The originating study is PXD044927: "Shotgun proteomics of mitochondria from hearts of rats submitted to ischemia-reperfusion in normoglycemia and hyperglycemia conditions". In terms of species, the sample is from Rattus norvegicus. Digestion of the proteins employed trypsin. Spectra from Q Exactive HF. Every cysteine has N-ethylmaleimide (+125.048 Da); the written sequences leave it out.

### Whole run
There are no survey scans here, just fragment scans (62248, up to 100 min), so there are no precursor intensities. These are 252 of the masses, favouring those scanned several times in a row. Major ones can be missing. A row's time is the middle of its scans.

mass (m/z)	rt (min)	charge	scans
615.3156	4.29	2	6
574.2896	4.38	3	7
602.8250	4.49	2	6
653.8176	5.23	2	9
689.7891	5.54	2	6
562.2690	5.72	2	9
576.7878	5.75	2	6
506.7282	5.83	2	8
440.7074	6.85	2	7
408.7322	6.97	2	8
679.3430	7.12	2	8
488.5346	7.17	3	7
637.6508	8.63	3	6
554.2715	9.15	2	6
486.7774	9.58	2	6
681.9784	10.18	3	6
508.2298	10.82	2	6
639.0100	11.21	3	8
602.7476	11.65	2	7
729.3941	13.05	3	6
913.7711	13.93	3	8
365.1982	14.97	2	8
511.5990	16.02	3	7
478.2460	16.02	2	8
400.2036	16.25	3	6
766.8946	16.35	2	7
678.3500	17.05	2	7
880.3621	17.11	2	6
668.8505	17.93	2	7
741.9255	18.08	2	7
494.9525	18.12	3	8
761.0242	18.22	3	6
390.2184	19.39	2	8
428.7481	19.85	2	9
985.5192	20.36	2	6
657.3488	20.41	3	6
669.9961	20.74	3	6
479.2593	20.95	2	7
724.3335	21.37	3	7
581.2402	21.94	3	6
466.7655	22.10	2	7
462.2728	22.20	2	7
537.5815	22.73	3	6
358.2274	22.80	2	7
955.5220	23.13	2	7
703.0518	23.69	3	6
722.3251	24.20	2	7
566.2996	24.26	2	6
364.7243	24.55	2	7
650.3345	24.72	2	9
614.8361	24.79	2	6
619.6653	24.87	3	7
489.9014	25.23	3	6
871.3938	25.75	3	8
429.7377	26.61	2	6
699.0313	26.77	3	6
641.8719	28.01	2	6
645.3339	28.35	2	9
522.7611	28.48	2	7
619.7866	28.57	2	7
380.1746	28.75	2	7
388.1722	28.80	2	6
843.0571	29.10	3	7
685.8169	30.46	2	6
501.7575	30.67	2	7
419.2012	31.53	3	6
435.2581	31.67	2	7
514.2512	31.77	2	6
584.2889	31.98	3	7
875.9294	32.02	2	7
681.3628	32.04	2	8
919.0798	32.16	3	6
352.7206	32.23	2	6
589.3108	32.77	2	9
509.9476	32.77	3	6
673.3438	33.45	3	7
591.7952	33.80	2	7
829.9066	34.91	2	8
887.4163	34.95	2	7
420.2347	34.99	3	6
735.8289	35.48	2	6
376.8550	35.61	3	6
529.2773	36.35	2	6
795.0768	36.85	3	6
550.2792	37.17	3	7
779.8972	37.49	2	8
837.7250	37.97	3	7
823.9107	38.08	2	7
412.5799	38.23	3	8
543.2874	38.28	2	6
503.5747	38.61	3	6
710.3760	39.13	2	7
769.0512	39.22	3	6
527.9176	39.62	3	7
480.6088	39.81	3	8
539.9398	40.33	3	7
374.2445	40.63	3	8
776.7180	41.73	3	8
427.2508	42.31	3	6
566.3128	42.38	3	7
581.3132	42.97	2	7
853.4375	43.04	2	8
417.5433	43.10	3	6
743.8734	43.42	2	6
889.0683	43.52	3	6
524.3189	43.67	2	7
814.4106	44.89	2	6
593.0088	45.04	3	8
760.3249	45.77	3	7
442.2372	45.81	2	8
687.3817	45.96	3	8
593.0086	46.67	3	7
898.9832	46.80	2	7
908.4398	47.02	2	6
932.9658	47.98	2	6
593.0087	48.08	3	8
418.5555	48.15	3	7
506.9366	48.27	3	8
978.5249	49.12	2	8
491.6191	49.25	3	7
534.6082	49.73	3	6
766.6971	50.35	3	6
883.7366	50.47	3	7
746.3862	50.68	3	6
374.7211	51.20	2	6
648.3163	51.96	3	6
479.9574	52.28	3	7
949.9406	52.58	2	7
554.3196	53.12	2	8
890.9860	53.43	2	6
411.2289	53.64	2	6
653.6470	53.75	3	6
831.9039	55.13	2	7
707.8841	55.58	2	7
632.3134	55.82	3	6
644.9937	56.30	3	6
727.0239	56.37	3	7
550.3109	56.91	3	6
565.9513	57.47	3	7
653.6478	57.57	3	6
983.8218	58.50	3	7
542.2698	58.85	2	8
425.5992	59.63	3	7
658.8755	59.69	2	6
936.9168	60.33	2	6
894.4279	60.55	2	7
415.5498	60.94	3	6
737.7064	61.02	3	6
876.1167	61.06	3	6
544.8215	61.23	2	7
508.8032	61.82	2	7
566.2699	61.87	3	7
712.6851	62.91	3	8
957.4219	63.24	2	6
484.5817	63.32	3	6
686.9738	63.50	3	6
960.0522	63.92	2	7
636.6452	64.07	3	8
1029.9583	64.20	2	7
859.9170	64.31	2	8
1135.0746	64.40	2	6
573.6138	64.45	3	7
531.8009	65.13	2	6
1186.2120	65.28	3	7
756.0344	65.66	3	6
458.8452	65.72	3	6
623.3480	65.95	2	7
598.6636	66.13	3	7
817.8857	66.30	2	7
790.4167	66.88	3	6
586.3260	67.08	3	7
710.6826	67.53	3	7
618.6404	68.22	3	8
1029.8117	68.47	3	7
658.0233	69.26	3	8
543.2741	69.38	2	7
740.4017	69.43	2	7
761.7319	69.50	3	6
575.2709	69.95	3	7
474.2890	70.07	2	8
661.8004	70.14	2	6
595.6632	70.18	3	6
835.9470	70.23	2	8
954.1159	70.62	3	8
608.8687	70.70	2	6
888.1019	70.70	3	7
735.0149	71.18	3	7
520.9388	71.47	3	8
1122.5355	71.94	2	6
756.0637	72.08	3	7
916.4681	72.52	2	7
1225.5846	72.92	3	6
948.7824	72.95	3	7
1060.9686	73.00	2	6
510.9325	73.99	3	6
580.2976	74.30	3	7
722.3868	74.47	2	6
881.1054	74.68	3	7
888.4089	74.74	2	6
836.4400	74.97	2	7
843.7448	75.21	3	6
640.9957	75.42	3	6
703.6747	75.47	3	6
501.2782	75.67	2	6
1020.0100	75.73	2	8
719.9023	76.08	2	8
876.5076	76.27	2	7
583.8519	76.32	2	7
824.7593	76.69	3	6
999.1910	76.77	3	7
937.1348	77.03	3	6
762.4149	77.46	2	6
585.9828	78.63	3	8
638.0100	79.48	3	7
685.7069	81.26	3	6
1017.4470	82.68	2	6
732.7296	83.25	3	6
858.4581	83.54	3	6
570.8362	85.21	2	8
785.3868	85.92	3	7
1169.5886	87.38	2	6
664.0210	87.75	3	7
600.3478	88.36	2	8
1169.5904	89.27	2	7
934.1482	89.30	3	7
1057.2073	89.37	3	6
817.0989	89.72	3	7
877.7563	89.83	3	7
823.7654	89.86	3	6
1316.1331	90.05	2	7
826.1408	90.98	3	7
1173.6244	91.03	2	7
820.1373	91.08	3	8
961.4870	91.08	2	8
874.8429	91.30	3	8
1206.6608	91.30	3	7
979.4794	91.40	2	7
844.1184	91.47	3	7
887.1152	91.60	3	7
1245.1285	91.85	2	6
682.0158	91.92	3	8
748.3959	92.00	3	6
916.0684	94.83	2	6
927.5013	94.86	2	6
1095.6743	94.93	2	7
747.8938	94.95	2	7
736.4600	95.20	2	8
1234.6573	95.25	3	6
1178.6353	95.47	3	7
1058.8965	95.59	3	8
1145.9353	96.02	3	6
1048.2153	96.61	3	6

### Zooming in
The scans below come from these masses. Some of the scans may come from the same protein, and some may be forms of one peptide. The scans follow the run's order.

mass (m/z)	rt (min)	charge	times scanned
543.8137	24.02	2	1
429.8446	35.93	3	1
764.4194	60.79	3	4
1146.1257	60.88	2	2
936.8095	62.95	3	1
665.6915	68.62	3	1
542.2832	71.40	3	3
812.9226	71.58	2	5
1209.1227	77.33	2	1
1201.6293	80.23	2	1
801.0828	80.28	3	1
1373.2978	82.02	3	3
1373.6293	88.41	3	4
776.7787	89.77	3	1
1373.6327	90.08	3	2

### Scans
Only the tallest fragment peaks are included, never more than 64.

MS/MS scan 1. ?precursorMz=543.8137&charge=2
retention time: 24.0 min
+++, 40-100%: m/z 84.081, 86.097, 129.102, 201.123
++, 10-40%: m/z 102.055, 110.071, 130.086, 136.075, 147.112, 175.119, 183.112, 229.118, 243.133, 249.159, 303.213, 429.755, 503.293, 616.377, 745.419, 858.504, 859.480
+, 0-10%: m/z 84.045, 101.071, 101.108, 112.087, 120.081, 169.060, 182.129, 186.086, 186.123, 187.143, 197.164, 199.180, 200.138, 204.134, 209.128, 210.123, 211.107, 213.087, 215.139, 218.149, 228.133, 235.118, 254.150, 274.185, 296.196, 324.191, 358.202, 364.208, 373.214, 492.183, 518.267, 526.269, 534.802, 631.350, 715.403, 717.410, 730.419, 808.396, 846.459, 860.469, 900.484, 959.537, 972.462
Assignments: 84.045 (Imm-E-H2O), 84.081 (Imm-K-NH3), 86.097 (Imm-L/I), 101.108 (Imm-K), 102.055 (a1), 112.087 (Imm-R-NH3), 175.119 (y1), 201.123 (a2), 211.107 (b2-H2O), 215.139 (internal IE-CO), 229.118 (b2), 243.133 (internal IE), 303.213 (y2), 324.191 (b3-H2O), 364.208 (y6-H2O(2+)), 373.214 (y6(2+)), 429.755 (y7(2+)), 503.293 (y4), 534.802 (precursor-H2O(2+)), 616.377 (y5), 745.419 (y6), 858.504 (y7)
Putative peptide: EVIEIAEKR (confident, 99%)

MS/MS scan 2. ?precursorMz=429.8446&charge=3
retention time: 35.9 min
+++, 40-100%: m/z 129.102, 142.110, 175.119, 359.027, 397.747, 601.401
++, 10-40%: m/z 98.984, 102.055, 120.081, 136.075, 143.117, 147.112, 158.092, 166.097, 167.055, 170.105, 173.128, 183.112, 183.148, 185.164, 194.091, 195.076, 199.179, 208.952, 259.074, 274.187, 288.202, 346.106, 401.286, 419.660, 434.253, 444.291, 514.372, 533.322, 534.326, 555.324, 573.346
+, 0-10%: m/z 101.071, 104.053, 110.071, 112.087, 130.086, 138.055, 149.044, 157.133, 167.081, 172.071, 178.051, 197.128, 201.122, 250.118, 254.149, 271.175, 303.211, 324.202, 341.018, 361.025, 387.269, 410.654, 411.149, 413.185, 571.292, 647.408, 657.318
Assignments: nothing assigned
Putative peptide: no reliable match

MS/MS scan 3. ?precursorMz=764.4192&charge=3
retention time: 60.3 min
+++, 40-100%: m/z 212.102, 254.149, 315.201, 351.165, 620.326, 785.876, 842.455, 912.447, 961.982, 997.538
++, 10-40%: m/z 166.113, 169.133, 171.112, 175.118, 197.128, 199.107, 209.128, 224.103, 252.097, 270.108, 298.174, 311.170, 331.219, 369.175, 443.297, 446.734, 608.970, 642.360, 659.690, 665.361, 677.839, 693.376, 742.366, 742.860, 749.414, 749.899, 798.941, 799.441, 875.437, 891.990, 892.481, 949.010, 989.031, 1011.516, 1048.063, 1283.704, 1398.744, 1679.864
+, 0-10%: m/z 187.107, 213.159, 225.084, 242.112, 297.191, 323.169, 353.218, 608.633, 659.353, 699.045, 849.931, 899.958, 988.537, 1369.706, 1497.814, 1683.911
Assignments: 169.133 (a2), 197.128 (b2), 297.191 (y3-H2O), 298.174 (b3), 311.170 (internal PNV), 315.201 (y3), 443.297 (y4), 642.360 (y10(2+)), 665.361 (y17(3+)), 699.045 (y18(3+)), 749.414 (y12(2+)), 798.941 (y13(2+)), 799.441 (y13(2+) M+1), 842.455 (y14(2+)), 891.990 (y15(2+)), 949.010 (y16(2+)), 988.537 (y17-H2O(2+)), 989.031 (b17(2+)), 997.538 (y17(2+)), 1048.063 (y18(2+)), 1283.704 (y10), 1398.744 (y11), 1497.814 (y12), 1683.911 (y14)
Putative peptide: VPTPNVSVVDLTCRLEKPAK (confident, 99%)

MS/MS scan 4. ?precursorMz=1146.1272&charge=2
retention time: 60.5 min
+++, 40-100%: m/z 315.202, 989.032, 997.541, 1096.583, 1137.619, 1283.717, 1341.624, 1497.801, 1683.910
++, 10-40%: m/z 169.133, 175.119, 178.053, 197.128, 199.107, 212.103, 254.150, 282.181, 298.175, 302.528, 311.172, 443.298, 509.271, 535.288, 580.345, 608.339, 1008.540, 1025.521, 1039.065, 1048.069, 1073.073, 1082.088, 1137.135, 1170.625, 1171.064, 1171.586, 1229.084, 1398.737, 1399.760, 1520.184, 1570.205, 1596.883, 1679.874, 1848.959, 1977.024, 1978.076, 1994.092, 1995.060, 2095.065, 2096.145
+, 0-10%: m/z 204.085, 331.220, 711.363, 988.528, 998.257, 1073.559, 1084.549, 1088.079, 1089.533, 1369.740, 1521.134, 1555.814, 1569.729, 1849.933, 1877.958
Same neutral mass as scan 3, at another charge and at about the same time. Shared peaks include that scan's y3, y4, y10, y11, y12, y14, y17(2+) and y18(2+).
Assignments: 169.133 (a2), 197.128 (b2), 199.107 (internal PT), 212.103 (internal PN), 298.175 (b3), 311.172 (internal PNV), 315.202 (y3), 443.298 (y4), 509.271 (b5), 580.345 (a6), 608.339 (b6), 988.528 (y17-H2O(2+)), 989.032 (b17(2+)), 997.541 (y17(2+)), 1008.540 (b10), 1039.065 (y18-H2O(2+)), 1048.069 (y18(2+)), 1073.073 (b19(2+)), 1088.079 (y19-NH3(2+)), 1096.583 (y19(2+)), 1137.135 (precursor-H2O(2+)), 1137.619 (precursor-NH3(2+)), 1170.625 (y9), 1283.717 (y10), 1398.737 (y11), 1497.801 (y12), 1596.883 (y13), 1683.910 (y14), 1848.959 (b16), 1977.024 (b17), 1994.092 (y17)
Putative peptide: VPTPNVSVVDLTCRLEKPAK (confident, 99%)

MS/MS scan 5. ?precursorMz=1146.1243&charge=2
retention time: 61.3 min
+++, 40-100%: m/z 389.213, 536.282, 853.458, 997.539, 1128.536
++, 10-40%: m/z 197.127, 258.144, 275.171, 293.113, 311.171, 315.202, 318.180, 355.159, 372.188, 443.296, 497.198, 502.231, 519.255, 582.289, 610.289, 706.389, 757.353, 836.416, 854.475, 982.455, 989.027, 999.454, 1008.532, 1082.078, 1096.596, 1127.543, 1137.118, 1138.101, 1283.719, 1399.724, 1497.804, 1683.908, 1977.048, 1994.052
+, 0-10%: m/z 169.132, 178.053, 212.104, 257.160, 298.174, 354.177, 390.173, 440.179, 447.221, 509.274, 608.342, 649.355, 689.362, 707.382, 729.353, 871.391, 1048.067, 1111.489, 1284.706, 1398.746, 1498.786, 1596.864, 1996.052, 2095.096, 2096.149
Same neutral mass as scan 3, at another charge. Recurring here: that scan's y3, y4, y10, y11, y12, y14, y17(2+) and y18(2+).
Assignments: 169.132 (a2), 197.127 (b2), 298.174 (b3), 311.171 (internal PNV), 315.202 (y3), 443.296 (y4), 509.274 (b5), 608.342 (b6), 989.027 (b17(2+)), 997.539 (y17(2+)), 1008.532 (b10), 1048.067 (y18(2+)), 1096.596 (y19(2+)), 1137.118 (precursor-H2O(2+)), 1283.719 (y10), 1398.746 (y11), 1497.804 (y12), 1596.864 (y13), 1683.908 (y14), 1977.048 (b17), 1994.052 (y17), 2095.096 (y18)
Putative peptide: VPTPNVSVVDLTCRLEKPAK (confident, 99%)

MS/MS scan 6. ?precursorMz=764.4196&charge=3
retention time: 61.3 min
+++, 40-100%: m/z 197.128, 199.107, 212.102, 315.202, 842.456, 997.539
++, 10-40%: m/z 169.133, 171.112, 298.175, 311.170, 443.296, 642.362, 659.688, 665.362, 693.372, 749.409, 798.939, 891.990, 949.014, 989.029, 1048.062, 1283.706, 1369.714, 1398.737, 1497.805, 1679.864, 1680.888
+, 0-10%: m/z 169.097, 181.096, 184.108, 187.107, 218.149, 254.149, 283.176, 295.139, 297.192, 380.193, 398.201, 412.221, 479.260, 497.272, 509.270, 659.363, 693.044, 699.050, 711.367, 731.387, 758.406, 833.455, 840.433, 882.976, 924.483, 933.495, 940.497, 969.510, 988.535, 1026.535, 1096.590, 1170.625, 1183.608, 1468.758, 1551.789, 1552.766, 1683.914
The same precursor as scan 3. Shared peaks include that scan's y13(2+), y14, y14(2+), y15(2+), y16(2+), y17(2+), y17(3+) and y18(2+).
Assignments: 169.097 (internal PA), 169.133 (a2), 171.112 (internal PT-CO), 181.096 (internal PT-H2O), 184.108 (internal PN-CO), 187.107 (internal VS), 197.128 (b2), 199.107 (internal PT), 212.102 (internal PN), 218.149 (y2), 297.192 (y3-H2O), 298.175 (b3), 311.170 (internal PNV), 315.202 (y3), 398.201 (internal PNVS), 412.221 (internal TPNV), 443.296 (y4), 497.272 (internal PNVSV), 509.270 (b5), 642.362 (y10(2+)), 665.362 (y17(3+)), 749.409 (y12(2+)), 758.406 (precursor-H2O(3+)), 798.939 (y13(2+)), 833.455 (y14-H2O(2+)), 842.456 (y14(2+)), 891.990 (y15(2+)), 940.497 (y16-NH3(2+)), 949.014 (y16(2+)), 988.535 (y17-H2O(2+)), 989.029 (b17(2+)), 997.539 (y17(2+)), 1048.062 (y18(2+)), 1096.590 (y19(2+)), 1170.625 (y9), 1283.706 (y10), 1398.737 (y11), 1497.805 (y12), 1683.914 (y14)
Putative peptide: VPTPNVSVVDLTCRLEKPAK (confident, 99%)

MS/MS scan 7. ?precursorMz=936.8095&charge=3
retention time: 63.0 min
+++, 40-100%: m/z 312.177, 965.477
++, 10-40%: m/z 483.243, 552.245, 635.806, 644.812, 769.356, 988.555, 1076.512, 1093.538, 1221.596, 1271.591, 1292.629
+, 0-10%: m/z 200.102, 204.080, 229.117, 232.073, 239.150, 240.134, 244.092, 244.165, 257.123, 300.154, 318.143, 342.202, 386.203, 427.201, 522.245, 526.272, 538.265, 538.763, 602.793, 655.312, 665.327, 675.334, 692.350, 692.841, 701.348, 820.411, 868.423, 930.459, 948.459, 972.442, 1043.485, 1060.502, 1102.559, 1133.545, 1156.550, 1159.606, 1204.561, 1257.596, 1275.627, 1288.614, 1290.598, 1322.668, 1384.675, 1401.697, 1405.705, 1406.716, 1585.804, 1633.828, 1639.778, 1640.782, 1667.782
Assignments: 240.134 (b2), 522.245 (b9(2+)), 692.841 (b12(2+)), 972.442 (b8), 1043.485 (b9), 1156.550 (b10), 1271.591 (b11), 1384.675 (b12)
Putative peptide: [Gln->pyro-Glu]-QKEVNENFAIDLIAQQPVNEVDRR (probable, 90%)

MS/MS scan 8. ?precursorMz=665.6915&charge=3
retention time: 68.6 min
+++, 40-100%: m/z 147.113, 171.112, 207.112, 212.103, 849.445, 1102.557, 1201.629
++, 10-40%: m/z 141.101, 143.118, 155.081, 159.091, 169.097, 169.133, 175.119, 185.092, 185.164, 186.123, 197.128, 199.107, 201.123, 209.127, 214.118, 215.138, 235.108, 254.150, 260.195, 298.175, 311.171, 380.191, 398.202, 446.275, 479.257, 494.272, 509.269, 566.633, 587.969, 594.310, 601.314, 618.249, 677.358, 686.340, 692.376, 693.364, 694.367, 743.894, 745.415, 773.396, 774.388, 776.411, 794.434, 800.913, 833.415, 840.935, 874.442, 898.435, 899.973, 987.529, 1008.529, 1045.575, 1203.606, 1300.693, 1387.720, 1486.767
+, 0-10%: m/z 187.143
Against scan 5, this peptide measures about 296.18 Da lighter. The peaks in common include that scan's b2, b3, b5 and b10. Shifted by that mass: that scan's y4 to 147.113 (y1 here), y10 to 987.529 (y7 here), y11 to 1102.557 (y8 here), y12 to 1201.629 (y9 here), y13 to 1300.693 (y10 here).
Assignments: 147.113 (y1), 169.133 (a2), 171.112 (internal PT-CO), 186.123 (internal NV-CO), 187.143 (internal LT-CO), 197.128 (b2), 199.107 (internal PT), 212.103 (internal PN), 214.118 (internal NV), 215.138 (internal LT), 298.175 (b3), 311.171 (internal PNV), 398.202 (internal PNVS), 494.272 (y7(2+)), 509.269 (b5), 566.633 (y14(3+)), 601.314 (y9(2+)), 677.358 (b7-H2O), 694.367 (y11(2+)), 743.894 (y12(2+)), 773.396 (y5), 794.434 (b8), 800.913 (y13(2+)), 840.935 (y14-NH3(2+)), 849.445 (y14(2+)), 874.442 (y6), 899.973 (y15(2+)), 987.529 (y7), 1008.529 (b10), 1102.557 (y8), 1201.629 (y9), 1300.693 (y10), 1387.720 (y11), 1486.767 (y12)
Putative peptide: VPTPNVSVVDLTCRLEK (confident, 99%)

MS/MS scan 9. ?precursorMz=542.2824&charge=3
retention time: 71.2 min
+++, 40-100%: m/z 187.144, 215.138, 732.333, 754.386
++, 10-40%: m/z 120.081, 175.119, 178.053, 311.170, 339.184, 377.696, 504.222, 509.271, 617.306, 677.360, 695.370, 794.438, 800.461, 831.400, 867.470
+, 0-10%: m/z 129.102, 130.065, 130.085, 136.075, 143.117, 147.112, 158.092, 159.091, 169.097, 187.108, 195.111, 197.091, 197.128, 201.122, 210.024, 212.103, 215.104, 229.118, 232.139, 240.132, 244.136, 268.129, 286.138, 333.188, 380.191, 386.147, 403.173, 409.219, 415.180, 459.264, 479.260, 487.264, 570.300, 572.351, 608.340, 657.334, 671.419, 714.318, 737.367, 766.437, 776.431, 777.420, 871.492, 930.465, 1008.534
Against scan 8, this peptide measures about 370.23 Da lighter. Shared peaks include scan 8's b2, b5, b8 and b10. Shifted by that mass: that scan's y5 to 403.173 (y2 here), y6 to 504.222 (y3 here), y7 to 617.306 (y4 here), y8 to 732.333 (y5 here), y9 to 831.400 (y6 here).
Assignments: 158.092 (y1-NH3), 169.097 (internal VS-H2O), 175.119 (y1), 187.108 (internal VS), 187.144 (internal LT-CO), 197.128 (b2), 201.122 (internal DL-CO), 212.103 (internal PN), 215.104 (internal VD), 215.138 (internal LT), 229.118 (internal DL), 311.170 (internal PNV), 386.147 (y2-NH3), 403.173 (y2), 504.222 (y3), 509.271 (b5), 608.340 (b6), 617.306 (y4), 677.360 (b7-H2O), 695.370 (b7), 714.318 (y5-H2O), 732.333 (y5), 754.386 (y13-H2O(2+)), 776.431 (b8-H2O), 777.420 (b8-NH3), 794.438 (b8), 831.400 (y6), 930.465 (y7), 1008.534 (b10)
Putative peptide: VPTPNVSVVDLTCR (confident, 99%)

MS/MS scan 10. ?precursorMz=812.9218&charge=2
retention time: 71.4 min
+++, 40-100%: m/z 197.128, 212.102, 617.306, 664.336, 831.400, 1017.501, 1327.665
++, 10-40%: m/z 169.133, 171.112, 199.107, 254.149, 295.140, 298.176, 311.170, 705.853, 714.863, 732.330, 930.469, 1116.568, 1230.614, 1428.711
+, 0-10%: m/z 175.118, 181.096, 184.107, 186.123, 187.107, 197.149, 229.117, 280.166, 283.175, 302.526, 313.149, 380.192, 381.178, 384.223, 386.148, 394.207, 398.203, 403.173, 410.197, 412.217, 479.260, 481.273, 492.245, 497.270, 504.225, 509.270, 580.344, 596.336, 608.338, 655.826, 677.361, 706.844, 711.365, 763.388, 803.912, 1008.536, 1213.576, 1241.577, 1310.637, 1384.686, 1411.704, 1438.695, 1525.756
The same neutral mass as scan 9, in a different charge state and at about the same time. The peaks in common include scan 9's b10, y1, y2, y3, y4, y5, y6 and y7.
Assignments: 169.133 (a2), 171.112 (internal PT-CO), 175.118 (y1), 181.096 (internal PT-H2O), 184.107 (internal PN-CO), 187.107 (internal VS), 197.128 (b2), 199.107 (internal PT), 212.102 (internal PN), 229.117 (internal DL), 280.166 (b3-H2O), 295.140 (internal TPN-H2O), 298.176 (b3), 311.170 (internal PNV), 313.149 (internal TPN), 386.148 (y2-NH3), 398.203 (internal PNVS), 403.173 (y2), 412.217 (internal TPNV), 481.273 (a5), 492.245 (b5-NH3), 497.270 (internal PNVSV), 504.225 (y3), 509.270 (b5), 580.344 (a6), 596.336 (internal PNVSVV), 608.338 (b6), 617.306 (y4), 655.826 (y11-NH3(2+)), 664.336 (y11(2+)), 677.361 (b7-H2O), 705.853 (y12-H2O(2+)), 714.863 (y12(2+)), 732.330 (y5), 763.388 (y13(2+)), 803.912 (precursor-H2O(2+)), 831.400 (y6), 930.469 (y7), 1008.536 (b10), 1017.501 (y8), 1116.568 (y9), 1213.576 (y10-NH3), 1230.614 (y10), 1310.637 (y11-NH3), 1327.665 (y11), 1428.711 (y12), 1525.756 (y13)
Putative peptide: VPTPNVSVVDLTCR (confident, 99%)

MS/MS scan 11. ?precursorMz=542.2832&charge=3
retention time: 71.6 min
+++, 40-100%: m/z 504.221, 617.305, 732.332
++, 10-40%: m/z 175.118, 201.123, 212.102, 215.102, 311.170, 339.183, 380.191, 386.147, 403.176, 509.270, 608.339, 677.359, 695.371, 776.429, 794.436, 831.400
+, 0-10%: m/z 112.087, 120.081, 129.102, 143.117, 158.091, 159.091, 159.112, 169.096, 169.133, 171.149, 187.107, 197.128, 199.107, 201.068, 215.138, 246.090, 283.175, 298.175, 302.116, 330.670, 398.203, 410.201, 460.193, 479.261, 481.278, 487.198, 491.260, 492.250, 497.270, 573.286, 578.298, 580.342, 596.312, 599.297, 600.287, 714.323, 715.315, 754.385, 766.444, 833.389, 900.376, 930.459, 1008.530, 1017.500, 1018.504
Same neutral mass as scan 10, at another charge and at about the same time. Recurring here: scan 10's y1, y2, y3, y4, y5, y6, y7 and y8.
Assignments: 112.087 (Imm-R-NH3), 158.091 (y1-NH3), 159.112 (internal VS-CO), 169.096 (internal VS-H2O), 169.133 (a2), 175.118 (y1), 187.107 (internal VS), 197.128 (b2), 199.107 (internal PT), 212.102 (internal PN), 215.102 (internal VD), 215.138 (internal LT), 298.175 (b3), 311.170 (internal PNV), 386.147 (y2-NH3), 398.203 (internal PNVS), 403.176 (y2), 410.201 (internal PTPN), 481.278 (a5), 487.198 (y3-NH3), 491.260 (b5-H2O), 497.270 (internal PNVSV), 504.221 (y3), 509.270 (b5), 580.342 (a6), 599.297 (y4-H2O), 608.339 (b6), 617.305 (y4), 677.359 (b7-H2O), 695.371 (b7), 714.323 (y5-H2O), 732.332 (y5), 754.385 (y13-H2O(2+)), 766.444 (a8), 776.429 (b8-H2O), 794.436 (b8), 831.400 (y6), 930.459 (y7), 1008.530 (b10), 1017.500 (y8), 1018.504 (y8 M+1)
Putative peptide: VPTPNVSVVDLTCR (confident, 98%)

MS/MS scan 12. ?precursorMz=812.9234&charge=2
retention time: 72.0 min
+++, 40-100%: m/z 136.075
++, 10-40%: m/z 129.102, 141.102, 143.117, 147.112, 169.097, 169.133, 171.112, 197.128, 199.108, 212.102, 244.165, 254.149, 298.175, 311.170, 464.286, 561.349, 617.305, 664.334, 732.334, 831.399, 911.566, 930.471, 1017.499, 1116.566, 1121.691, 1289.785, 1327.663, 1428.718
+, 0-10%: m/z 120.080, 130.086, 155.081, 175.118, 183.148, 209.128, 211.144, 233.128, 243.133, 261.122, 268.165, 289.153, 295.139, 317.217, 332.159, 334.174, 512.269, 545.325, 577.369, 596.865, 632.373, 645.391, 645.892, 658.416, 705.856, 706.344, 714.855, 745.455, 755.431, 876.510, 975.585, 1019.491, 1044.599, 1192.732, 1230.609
Same precursor as scan 10. Shared peaks include scan 10's y7, y8, y9, y10, y11, y11(2+), y12 and y12(2+).
Assignments: 169.133 (a2), 175.118 (y1), 197.128 (b2), 298.175 (b3), 311.170 (internal PNV), 617.305 (y4), 664.334 (y11(2+)), 705.856 (y12-H2O(2+)), 706.344 (y12-NH3(2+)), 714.855 (y12(2+)), 732.334 (y5), 831.399 (y6), 930.471 (y7), 1017.499 (y8), 1116.566 (y9), 1230.609 (y10), 1327.663 (y11), 1428.718 (y12)
Putative peptide: VPTPNVSVVDLTCR (confident, 99%)

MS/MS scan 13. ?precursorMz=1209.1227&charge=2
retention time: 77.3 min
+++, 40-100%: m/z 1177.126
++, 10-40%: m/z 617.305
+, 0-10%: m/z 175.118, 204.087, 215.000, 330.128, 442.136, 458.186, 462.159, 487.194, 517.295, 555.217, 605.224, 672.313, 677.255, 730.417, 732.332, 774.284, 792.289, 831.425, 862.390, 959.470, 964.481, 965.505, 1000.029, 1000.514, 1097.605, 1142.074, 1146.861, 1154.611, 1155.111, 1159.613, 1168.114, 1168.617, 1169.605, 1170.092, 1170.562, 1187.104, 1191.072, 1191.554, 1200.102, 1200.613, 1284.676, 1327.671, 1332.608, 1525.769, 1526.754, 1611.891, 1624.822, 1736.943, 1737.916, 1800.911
Compared with scan 12, the neutral mass is about 792.40 Da heavier. Recurring here: scan 12's y1, y4, y5 and y11.
Assignments: 175.118 (y1), 487.194 (y3-NH3), 617.305 (y4), 732.332 (y5), 1000.029 (y17(2+)), 1169.605 (b11-H2O), 1200.102 (precursor-H2O(2+)), 1200.613 (precursor-NH3(2+)), 1327.671 (y11), 1525.769 (y13), 1624.822 (y14), 1800.911 (b17)
Putative peptide: LTGM[Oxidation]AFRVPTPNVSVVDLTCR (probable, 90%)

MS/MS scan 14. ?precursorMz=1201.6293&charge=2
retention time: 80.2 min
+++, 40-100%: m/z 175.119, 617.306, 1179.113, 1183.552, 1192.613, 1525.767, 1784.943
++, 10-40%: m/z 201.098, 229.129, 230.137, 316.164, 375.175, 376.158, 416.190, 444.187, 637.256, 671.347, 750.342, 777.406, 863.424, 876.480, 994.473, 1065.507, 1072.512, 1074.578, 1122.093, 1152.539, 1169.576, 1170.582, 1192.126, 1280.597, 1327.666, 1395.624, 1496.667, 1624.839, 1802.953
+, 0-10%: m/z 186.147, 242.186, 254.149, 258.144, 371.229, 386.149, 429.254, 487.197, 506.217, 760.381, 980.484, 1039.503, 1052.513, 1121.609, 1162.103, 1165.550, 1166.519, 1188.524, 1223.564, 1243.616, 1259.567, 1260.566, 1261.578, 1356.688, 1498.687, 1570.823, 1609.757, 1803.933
Assignments: 175.119 (y1), 254.149 (b3-H2O), 386.149 (y2-NH3), 487.197 (y3-NH3), 617.306 (y4), 760.381 (b7-NH3), 777.406 (b7), 876.480 (b8), 1074.578 (b10), 1192.126 (precursor-H2O(2+)), 1192.613 (precursor-NH3(2+)), 1327.666 (y11), 1525.767 (y13), 1570.823 (b15), 1624.839 (y14), 1784.943 (b17)
Putative peptide: LTGMAFRVPTPNVSVVDLTCR via the M+1 peak (probable, 90%)

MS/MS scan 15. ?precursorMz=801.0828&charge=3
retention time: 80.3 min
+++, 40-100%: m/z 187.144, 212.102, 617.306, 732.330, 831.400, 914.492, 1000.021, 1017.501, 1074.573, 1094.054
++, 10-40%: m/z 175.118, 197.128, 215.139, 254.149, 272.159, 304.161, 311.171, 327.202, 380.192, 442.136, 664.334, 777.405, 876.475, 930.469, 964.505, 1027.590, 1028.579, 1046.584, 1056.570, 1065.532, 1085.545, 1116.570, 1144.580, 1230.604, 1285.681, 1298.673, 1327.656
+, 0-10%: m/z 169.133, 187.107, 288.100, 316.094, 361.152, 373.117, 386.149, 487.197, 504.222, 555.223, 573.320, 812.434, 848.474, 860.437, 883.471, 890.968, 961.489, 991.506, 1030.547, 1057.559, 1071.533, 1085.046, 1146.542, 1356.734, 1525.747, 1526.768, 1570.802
Relative to scan 13, the neutral mass is about 16.00 Da lighter. Recurring here: scan 13's y1, y4, y5, y11 and y13.
Assignments: 175.118 (y1), 187.107 (internal VS), 187.144 (a2), 197.128 (b2-H2O), 212.102 (internal PN), 215.139 (b2), 254.149 (b3-H2O), 272.159 (b3), 311.171 (internal PNV), 361.152 (internal TGMA), 386.149 (y2-NH3), 487.197 (y3-NH3), 504.222 (y3), 617.306 (y4), 664.334 (y11(2+)), 732.330 (y5), 777.405 (b7), 831.400 (y6), 848.474 (a8), 876.475 (b8), 890.968 (y15(2+)), 930.469 (y7), 964.505 (y16(2+)), 1000.021 (b19(2+)), 1017.501 (y8), 1046.584 (a10), 1056.570 (b10-H2O), 1057.559 (b10-NH3), 1065.532 (y18(2+)), 1074.573 (b10), 1085.046 (y19-H2O(2+)), 1085.545 (y19-NH3(2+)), 1094.054 (y19(2+)), 1116.570 (y9), 1144.580 (y20(2+)), 1230.604 (y10), 1285.681 (b12), 1327.656 (y11), 1525.747 (y13)
Putative peptide: LTGMAFRVPTPNVSVVDLTCR (confident, 99%)

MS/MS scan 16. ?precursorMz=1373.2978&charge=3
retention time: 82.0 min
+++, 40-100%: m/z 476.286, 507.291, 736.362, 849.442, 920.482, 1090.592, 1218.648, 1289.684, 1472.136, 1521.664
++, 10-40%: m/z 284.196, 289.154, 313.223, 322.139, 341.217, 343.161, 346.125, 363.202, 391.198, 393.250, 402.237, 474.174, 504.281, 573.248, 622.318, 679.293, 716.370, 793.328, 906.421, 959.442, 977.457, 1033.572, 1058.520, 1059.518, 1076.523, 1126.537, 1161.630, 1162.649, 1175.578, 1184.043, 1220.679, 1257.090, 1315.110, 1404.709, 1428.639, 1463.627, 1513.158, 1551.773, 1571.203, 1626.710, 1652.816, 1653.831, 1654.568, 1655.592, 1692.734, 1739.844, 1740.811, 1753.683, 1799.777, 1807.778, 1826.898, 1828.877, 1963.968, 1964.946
Assignments: 284.196 (b3), 313.223 (a4), 322.139 (internal GYT), 341.217 (b4), 343.161 (internal DQV), 346.125 (internal TED), 393.250 (y3), 476.286 (a5), 504.281 (b5), 507.291 (y4), 622.318 (y5), 716.370 (b7-H2O), 736.362 (y6), 849.442 (y7), 920.482 (y8), 959.442 (b9-H2O), 977.457 (b9), 1033.572 (y9), 1058.520 (b10-H2O), 1059.518 (b10-NH3), 1076.523 (b10), 1090.592 (y10), 1126.537 (y22(2+)), 1161.630 (y11), 1175.578 (b11), 1218.648 (y12), 1257.090 (y24(2+)), 1289.684 (y13), 1404.709 (y14), 1428.639 (y26(2+)), 1463.627 (y27-NH3(2+)), 1472.136 (y27(2+)), 1513.158 (y28-NH3(2+)), 1521.664 (y28(2+)), 1551.773 (y15), 1571.203 (y29(2+)), 1626.710 (b31-NH3(2+)), 1652.816 (y16), 1653.831 (y16 M+1), 1692.734 (y31(2+)), 1739.844 (y17), 1807.778 (y33(2+)), 1826.898 (y18), 1963.968 (y19)
Putative peptide: GILGYTEDQVVSCDFNSNSHSSTFDAGAGIALNDNFVK (confident, 99%)

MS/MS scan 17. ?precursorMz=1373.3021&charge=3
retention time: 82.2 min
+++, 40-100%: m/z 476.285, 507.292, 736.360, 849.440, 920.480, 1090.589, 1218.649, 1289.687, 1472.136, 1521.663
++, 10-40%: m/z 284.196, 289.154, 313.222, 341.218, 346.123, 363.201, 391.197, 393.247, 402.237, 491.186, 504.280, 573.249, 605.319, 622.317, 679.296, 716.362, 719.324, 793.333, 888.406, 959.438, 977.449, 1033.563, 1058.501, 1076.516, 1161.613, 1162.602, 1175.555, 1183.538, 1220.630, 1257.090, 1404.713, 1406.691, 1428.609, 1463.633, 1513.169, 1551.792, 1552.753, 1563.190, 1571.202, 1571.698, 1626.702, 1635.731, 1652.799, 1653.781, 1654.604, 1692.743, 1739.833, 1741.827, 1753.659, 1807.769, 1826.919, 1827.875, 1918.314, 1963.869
The same precursor as scan 16 and at about the same time. The peaks in common include scan 16's y18, y24(2+), y26(2+), y27(2+), y28(2+), y29(2+), y31(2+) and y33(2+).
Assignments: 284.196 (b3), 313.222 (a4), 341.218 (b4), 346.123 (internal TED), 393.247 (y3), 476.285 (a5), 491.186 (internal NDNF), 504.280 (b5), 507.292 (y4), 605.319 (b6), 622.317 (y5), 716.362 (b7-H2O), 719.324 (y6-NH3), 736.360 (y6), 849.440 (y7), 920.480 (y8), 959.438 (b9-H2O), 977.449 (b9), 1033.563 (y9), 1058.501 (b10-H2O), 1076.516 (b10), 1090.589 (y10), 1161.613 (y11), 1183.538 (y23(2+)), 1218.649 (y12), 1257.090 (y24(2+)), 1289.687 (y13), 1404.713 (y14), 1428.609 (y26(2+)), 1463.633 (y27-NH3(2+)), 1472.136 (y27(2+)), 1513.169 (y28-NH3(2+)), 1521.663 (y28(2+)), 1551.792 (y15), 1571.202 (y29(2+)), 1571.698 (y29(2+) M+1), 1626.702 (b31-NH3(2+)), 1652.799 (y16), 1692.743 (y31(2+)), 1739.833 (y17), 1807.769 (y33(2+)), 1826.919 (y18)
Putative peptide: GILGYTEDQVVSCDFNSNSHSSTFDAGAGIALNDNFVK (confident, 99%)

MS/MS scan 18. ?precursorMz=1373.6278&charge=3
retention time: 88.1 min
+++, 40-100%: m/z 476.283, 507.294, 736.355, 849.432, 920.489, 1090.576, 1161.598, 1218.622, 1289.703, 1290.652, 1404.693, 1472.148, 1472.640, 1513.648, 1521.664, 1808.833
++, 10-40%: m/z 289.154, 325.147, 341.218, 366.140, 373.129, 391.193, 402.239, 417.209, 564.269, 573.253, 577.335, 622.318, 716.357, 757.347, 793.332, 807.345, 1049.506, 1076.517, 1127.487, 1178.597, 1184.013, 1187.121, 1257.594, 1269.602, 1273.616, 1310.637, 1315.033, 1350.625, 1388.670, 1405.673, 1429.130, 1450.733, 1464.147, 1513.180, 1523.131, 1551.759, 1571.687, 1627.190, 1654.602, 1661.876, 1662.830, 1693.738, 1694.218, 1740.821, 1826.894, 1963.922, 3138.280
Assignments: 341.218 (b4), 507.294 (y4), 622.318 (y5), 716.357 (b7-H2O), 736.355 (y6), 849.432 (y7), 920.489 (y8), 1076.517 (b10), 1090.576 (y10), 1257.594 (y24(2+)), 1289.703 (y13), 1404.693 (y14), 1429.130 (y26(2+)), 1464.147 (y27-NH3(2+)), 1472.640 (y27(2+)), 1513.180 (y28-H2O(2+)), 1513.648 (y28-NH3(2+)), 1551.759 (y15), 1571.687 (y29(2+)), 1627.190 (b31-NH3(2+)), 1826.894 (y18), 1963.922 (y19)
Putative peptide: GILGYTEDQVVSCDFN[Deamidated]SNSHSSTFDAGAGIALNDNFVK (unlikely, 30%); GILGYTEDQVVSCDFNSNSHSSTFDAGAGIALNDNFVK via the M+1 peak (unlikely, 30%); GILGYTEDQVVSCDFNSN[Deamidated]SHSSTFDAGAGIALNDNFVK (unlikely, 25%)

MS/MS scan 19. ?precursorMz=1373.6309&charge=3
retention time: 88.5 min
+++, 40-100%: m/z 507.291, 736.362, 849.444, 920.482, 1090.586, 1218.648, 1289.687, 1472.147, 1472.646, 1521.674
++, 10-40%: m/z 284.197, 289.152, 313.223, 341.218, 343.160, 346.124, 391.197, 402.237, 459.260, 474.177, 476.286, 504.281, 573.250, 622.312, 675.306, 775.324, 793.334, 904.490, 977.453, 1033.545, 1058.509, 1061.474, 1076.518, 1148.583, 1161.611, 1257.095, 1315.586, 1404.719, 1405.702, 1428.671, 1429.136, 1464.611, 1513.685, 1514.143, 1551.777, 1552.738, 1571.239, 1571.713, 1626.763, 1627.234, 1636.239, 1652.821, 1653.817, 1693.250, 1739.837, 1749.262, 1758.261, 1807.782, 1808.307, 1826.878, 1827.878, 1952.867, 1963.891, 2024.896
Assignments: 284.197 (b3), 313.223 (a4), 341.218 (b4), 343.160 (internal DQV), 346.124 (internal TED), 476.286 (a5), 504.281 (b5), 507.291 (y4), 622.312 (y5), 736.362 (y6), 849.444 (y7), 920.482 (y8), 977.453 (b9), 1058.509 (b10-H2O), 1076.518 (b10), 1090.586 (y10), 1161.611 (y11), 1218.648 (y12), 1257.095 (y24(2+)), 1289.687 (y13), 1404.719 (y14), 1472.147 (y27(2+)), 1472.646 (b13-H2O), 1521.674 (y28(2+)), 1551.777 (y15), 1571.239 (y29(2+)), 1652.821 (y16), 1653.817 (y16 M+1), 1739.837 (y17), 1807.782 (y33(2+)), 1826.878 (y18), 1827.878 (y18 M+1)
Putative peptide: GILGYTEDQVVSCDFNSNSHSSTFDAGAGIALNDNFVK via the M+1 peak (likely, 80%)

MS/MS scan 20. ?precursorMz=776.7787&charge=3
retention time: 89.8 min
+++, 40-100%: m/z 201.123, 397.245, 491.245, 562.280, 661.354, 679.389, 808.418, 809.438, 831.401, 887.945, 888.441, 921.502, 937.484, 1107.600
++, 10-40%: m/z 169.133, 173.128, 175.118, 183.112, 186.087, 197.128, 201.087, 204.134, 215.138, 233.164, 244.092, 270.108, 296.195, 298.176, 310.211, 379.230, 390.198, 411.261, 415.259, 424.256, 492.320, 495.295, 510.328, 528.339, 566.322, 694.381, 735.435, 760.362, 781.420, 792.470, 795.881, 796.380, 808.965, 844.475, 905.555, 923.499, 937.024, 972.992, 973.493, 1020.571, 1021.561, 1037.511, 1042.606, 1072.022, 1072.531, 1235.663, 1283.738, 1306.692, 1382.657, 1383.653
Assignments: 173.128 (a2), 183.112 (b2-H2O), 201.123 (b2), 204.134 (y2), 244.092 (internal GEG), 296.195 (b3-H2O), 310.211 (internal LPV), 390.198 (y4), 397.245 (b4-H2O), 411.261 (internal TLPV), 415.259 (b4), 424.256 (internal PVLN), 491.245 (y5), 495.295 (internal PVLNA), 510.328 (b5-H2O), 528.339 (b5), 562.280 (y6), 661.354 (y7), 808.418 (y8), 921.502 (y9), 1020.571 (y10), 1107.600 (y11), 1235.663 (y12), 1306.692 (y13)
Putative peptide: VTLTLPVLNAAQSVIFVATGEGK (confident, 99%)

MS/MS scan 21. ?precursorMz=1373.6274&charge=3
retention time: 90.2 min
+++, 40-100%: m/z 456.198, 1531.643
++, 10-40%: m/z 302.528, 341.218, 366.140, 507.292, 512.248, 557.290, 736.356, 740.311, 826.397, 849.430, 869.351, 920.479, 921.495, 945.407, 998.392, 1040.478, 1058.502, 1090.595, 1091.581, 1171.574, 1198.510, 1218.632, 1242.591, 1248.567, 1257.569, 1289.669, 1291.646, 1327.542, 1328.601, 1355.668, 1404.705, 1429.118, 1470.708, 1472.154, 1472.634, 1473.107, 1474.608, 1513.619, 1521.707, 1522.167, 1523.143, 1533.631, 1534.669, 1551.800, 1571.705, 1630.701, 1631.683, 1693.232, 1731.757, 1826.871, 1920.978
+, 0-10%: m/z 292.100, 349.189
Assignments: 341.218 (b4), 507.292 (y4), 736.356 (y6), 849.430 (y7), 920.479 (y8), 1058.502 (b10-H2O), 1090.595 (y10), 1218.632 (y12), 1248.567 (y24-H2O(2+)), 1257.569 (y24(2+)), 1289.669 (y13), 1404.705 (y14), 1429.118 (y26(2+)), 1472.634 (y27(2+)), 1522.167 (y28(2+)), 1534.669 (b29-H2O(2+)), 1551.800 (y15), 1571.705 (y29(2+)), 1693.232 (y31(2+)), 1826.871 (y18)
Putative peptide: GILGYTEDQVVSCDFN[Deamidated]SNSHSSTFDAGAGIALNDNFVK (possible, 40%); GILGYTEDQVVSCDFNSN[Deamidated]SHSSTFDAGAGIALNDNFVK (possible, 40%)
The site of the modification is ambiguous.

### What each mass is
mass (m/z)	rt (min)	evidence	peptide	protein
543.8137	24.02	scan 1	EVIEIAEKR	Phyh
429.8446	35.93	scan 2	not assigned	-
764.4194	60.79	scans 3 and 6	VPTPNVSVVDLTCRLEKPAK	Gapdh
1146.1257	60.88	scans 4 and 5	VPTPNVSVVDLTCRLEKPAK	Gapdh
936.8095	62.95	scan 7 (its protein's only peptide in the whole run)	[Gln->pyro-Glu]-QKEVNENFAIDLIAQQPVNEVDRR	Ndufs6 (rests on one peptide)
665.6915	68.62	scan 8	VPTPNVSVVDLTCRLEK	Gapdh
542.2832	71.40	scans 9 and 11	VPTPNVSVVDLTCR	Gapdh (or a close relative)
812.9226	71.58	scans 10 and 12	VPTPNVSVVDLTCR	Gapdh (or a close relative)
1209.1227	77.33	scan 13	LTGM[Oxidation]AFRVPTPNVSVVDLTCR	Gapdh (or a close relative)
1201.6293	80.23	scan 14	LTGMAFRVPTPNVSVVDLTCR via the M+1 peak	Gapdh (or a close relative)
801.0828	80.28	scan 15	LTGMAFRVPTPNVSVVDLTCR	Gapdh (or a close relative)
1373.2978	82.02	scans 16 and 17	GILGYTEDQVVSCDFNSNSHSSTFDAGAGIALNDNFVK	Gapdh
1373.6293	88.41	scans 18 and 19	GILGYTEDQVVSCDFNSNSHSSTFDAGAGIALNDNFVK via the M+1 peak (uncertain)	Gapdh, if the peptide is right
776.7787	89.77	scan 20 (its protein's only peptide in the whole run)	VTLTLPVLNAAQSVIFVATGEGK	Pgls (rests on one peptide)
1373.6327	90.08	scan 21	GILGYTEDQVVSCDFN[Deamidated]SNSHSSTFDAGAGIALNDNFVK (site uncertain)	Gapdh

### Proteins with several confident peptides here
- Scans 3, 4, 5, 6, 8, 9, 10, 11, 12, 13, 14, 15, 16, 17, 18 and 21: 5 peptides of Glyceraldehyde-3-phosphate dehydrogenase (Gapdh, P04797). These scans cover residues 226-252 and 270-307 of its 333 residues. 2 of the peptides could also come from a close relative. Scan 19 may belong here too.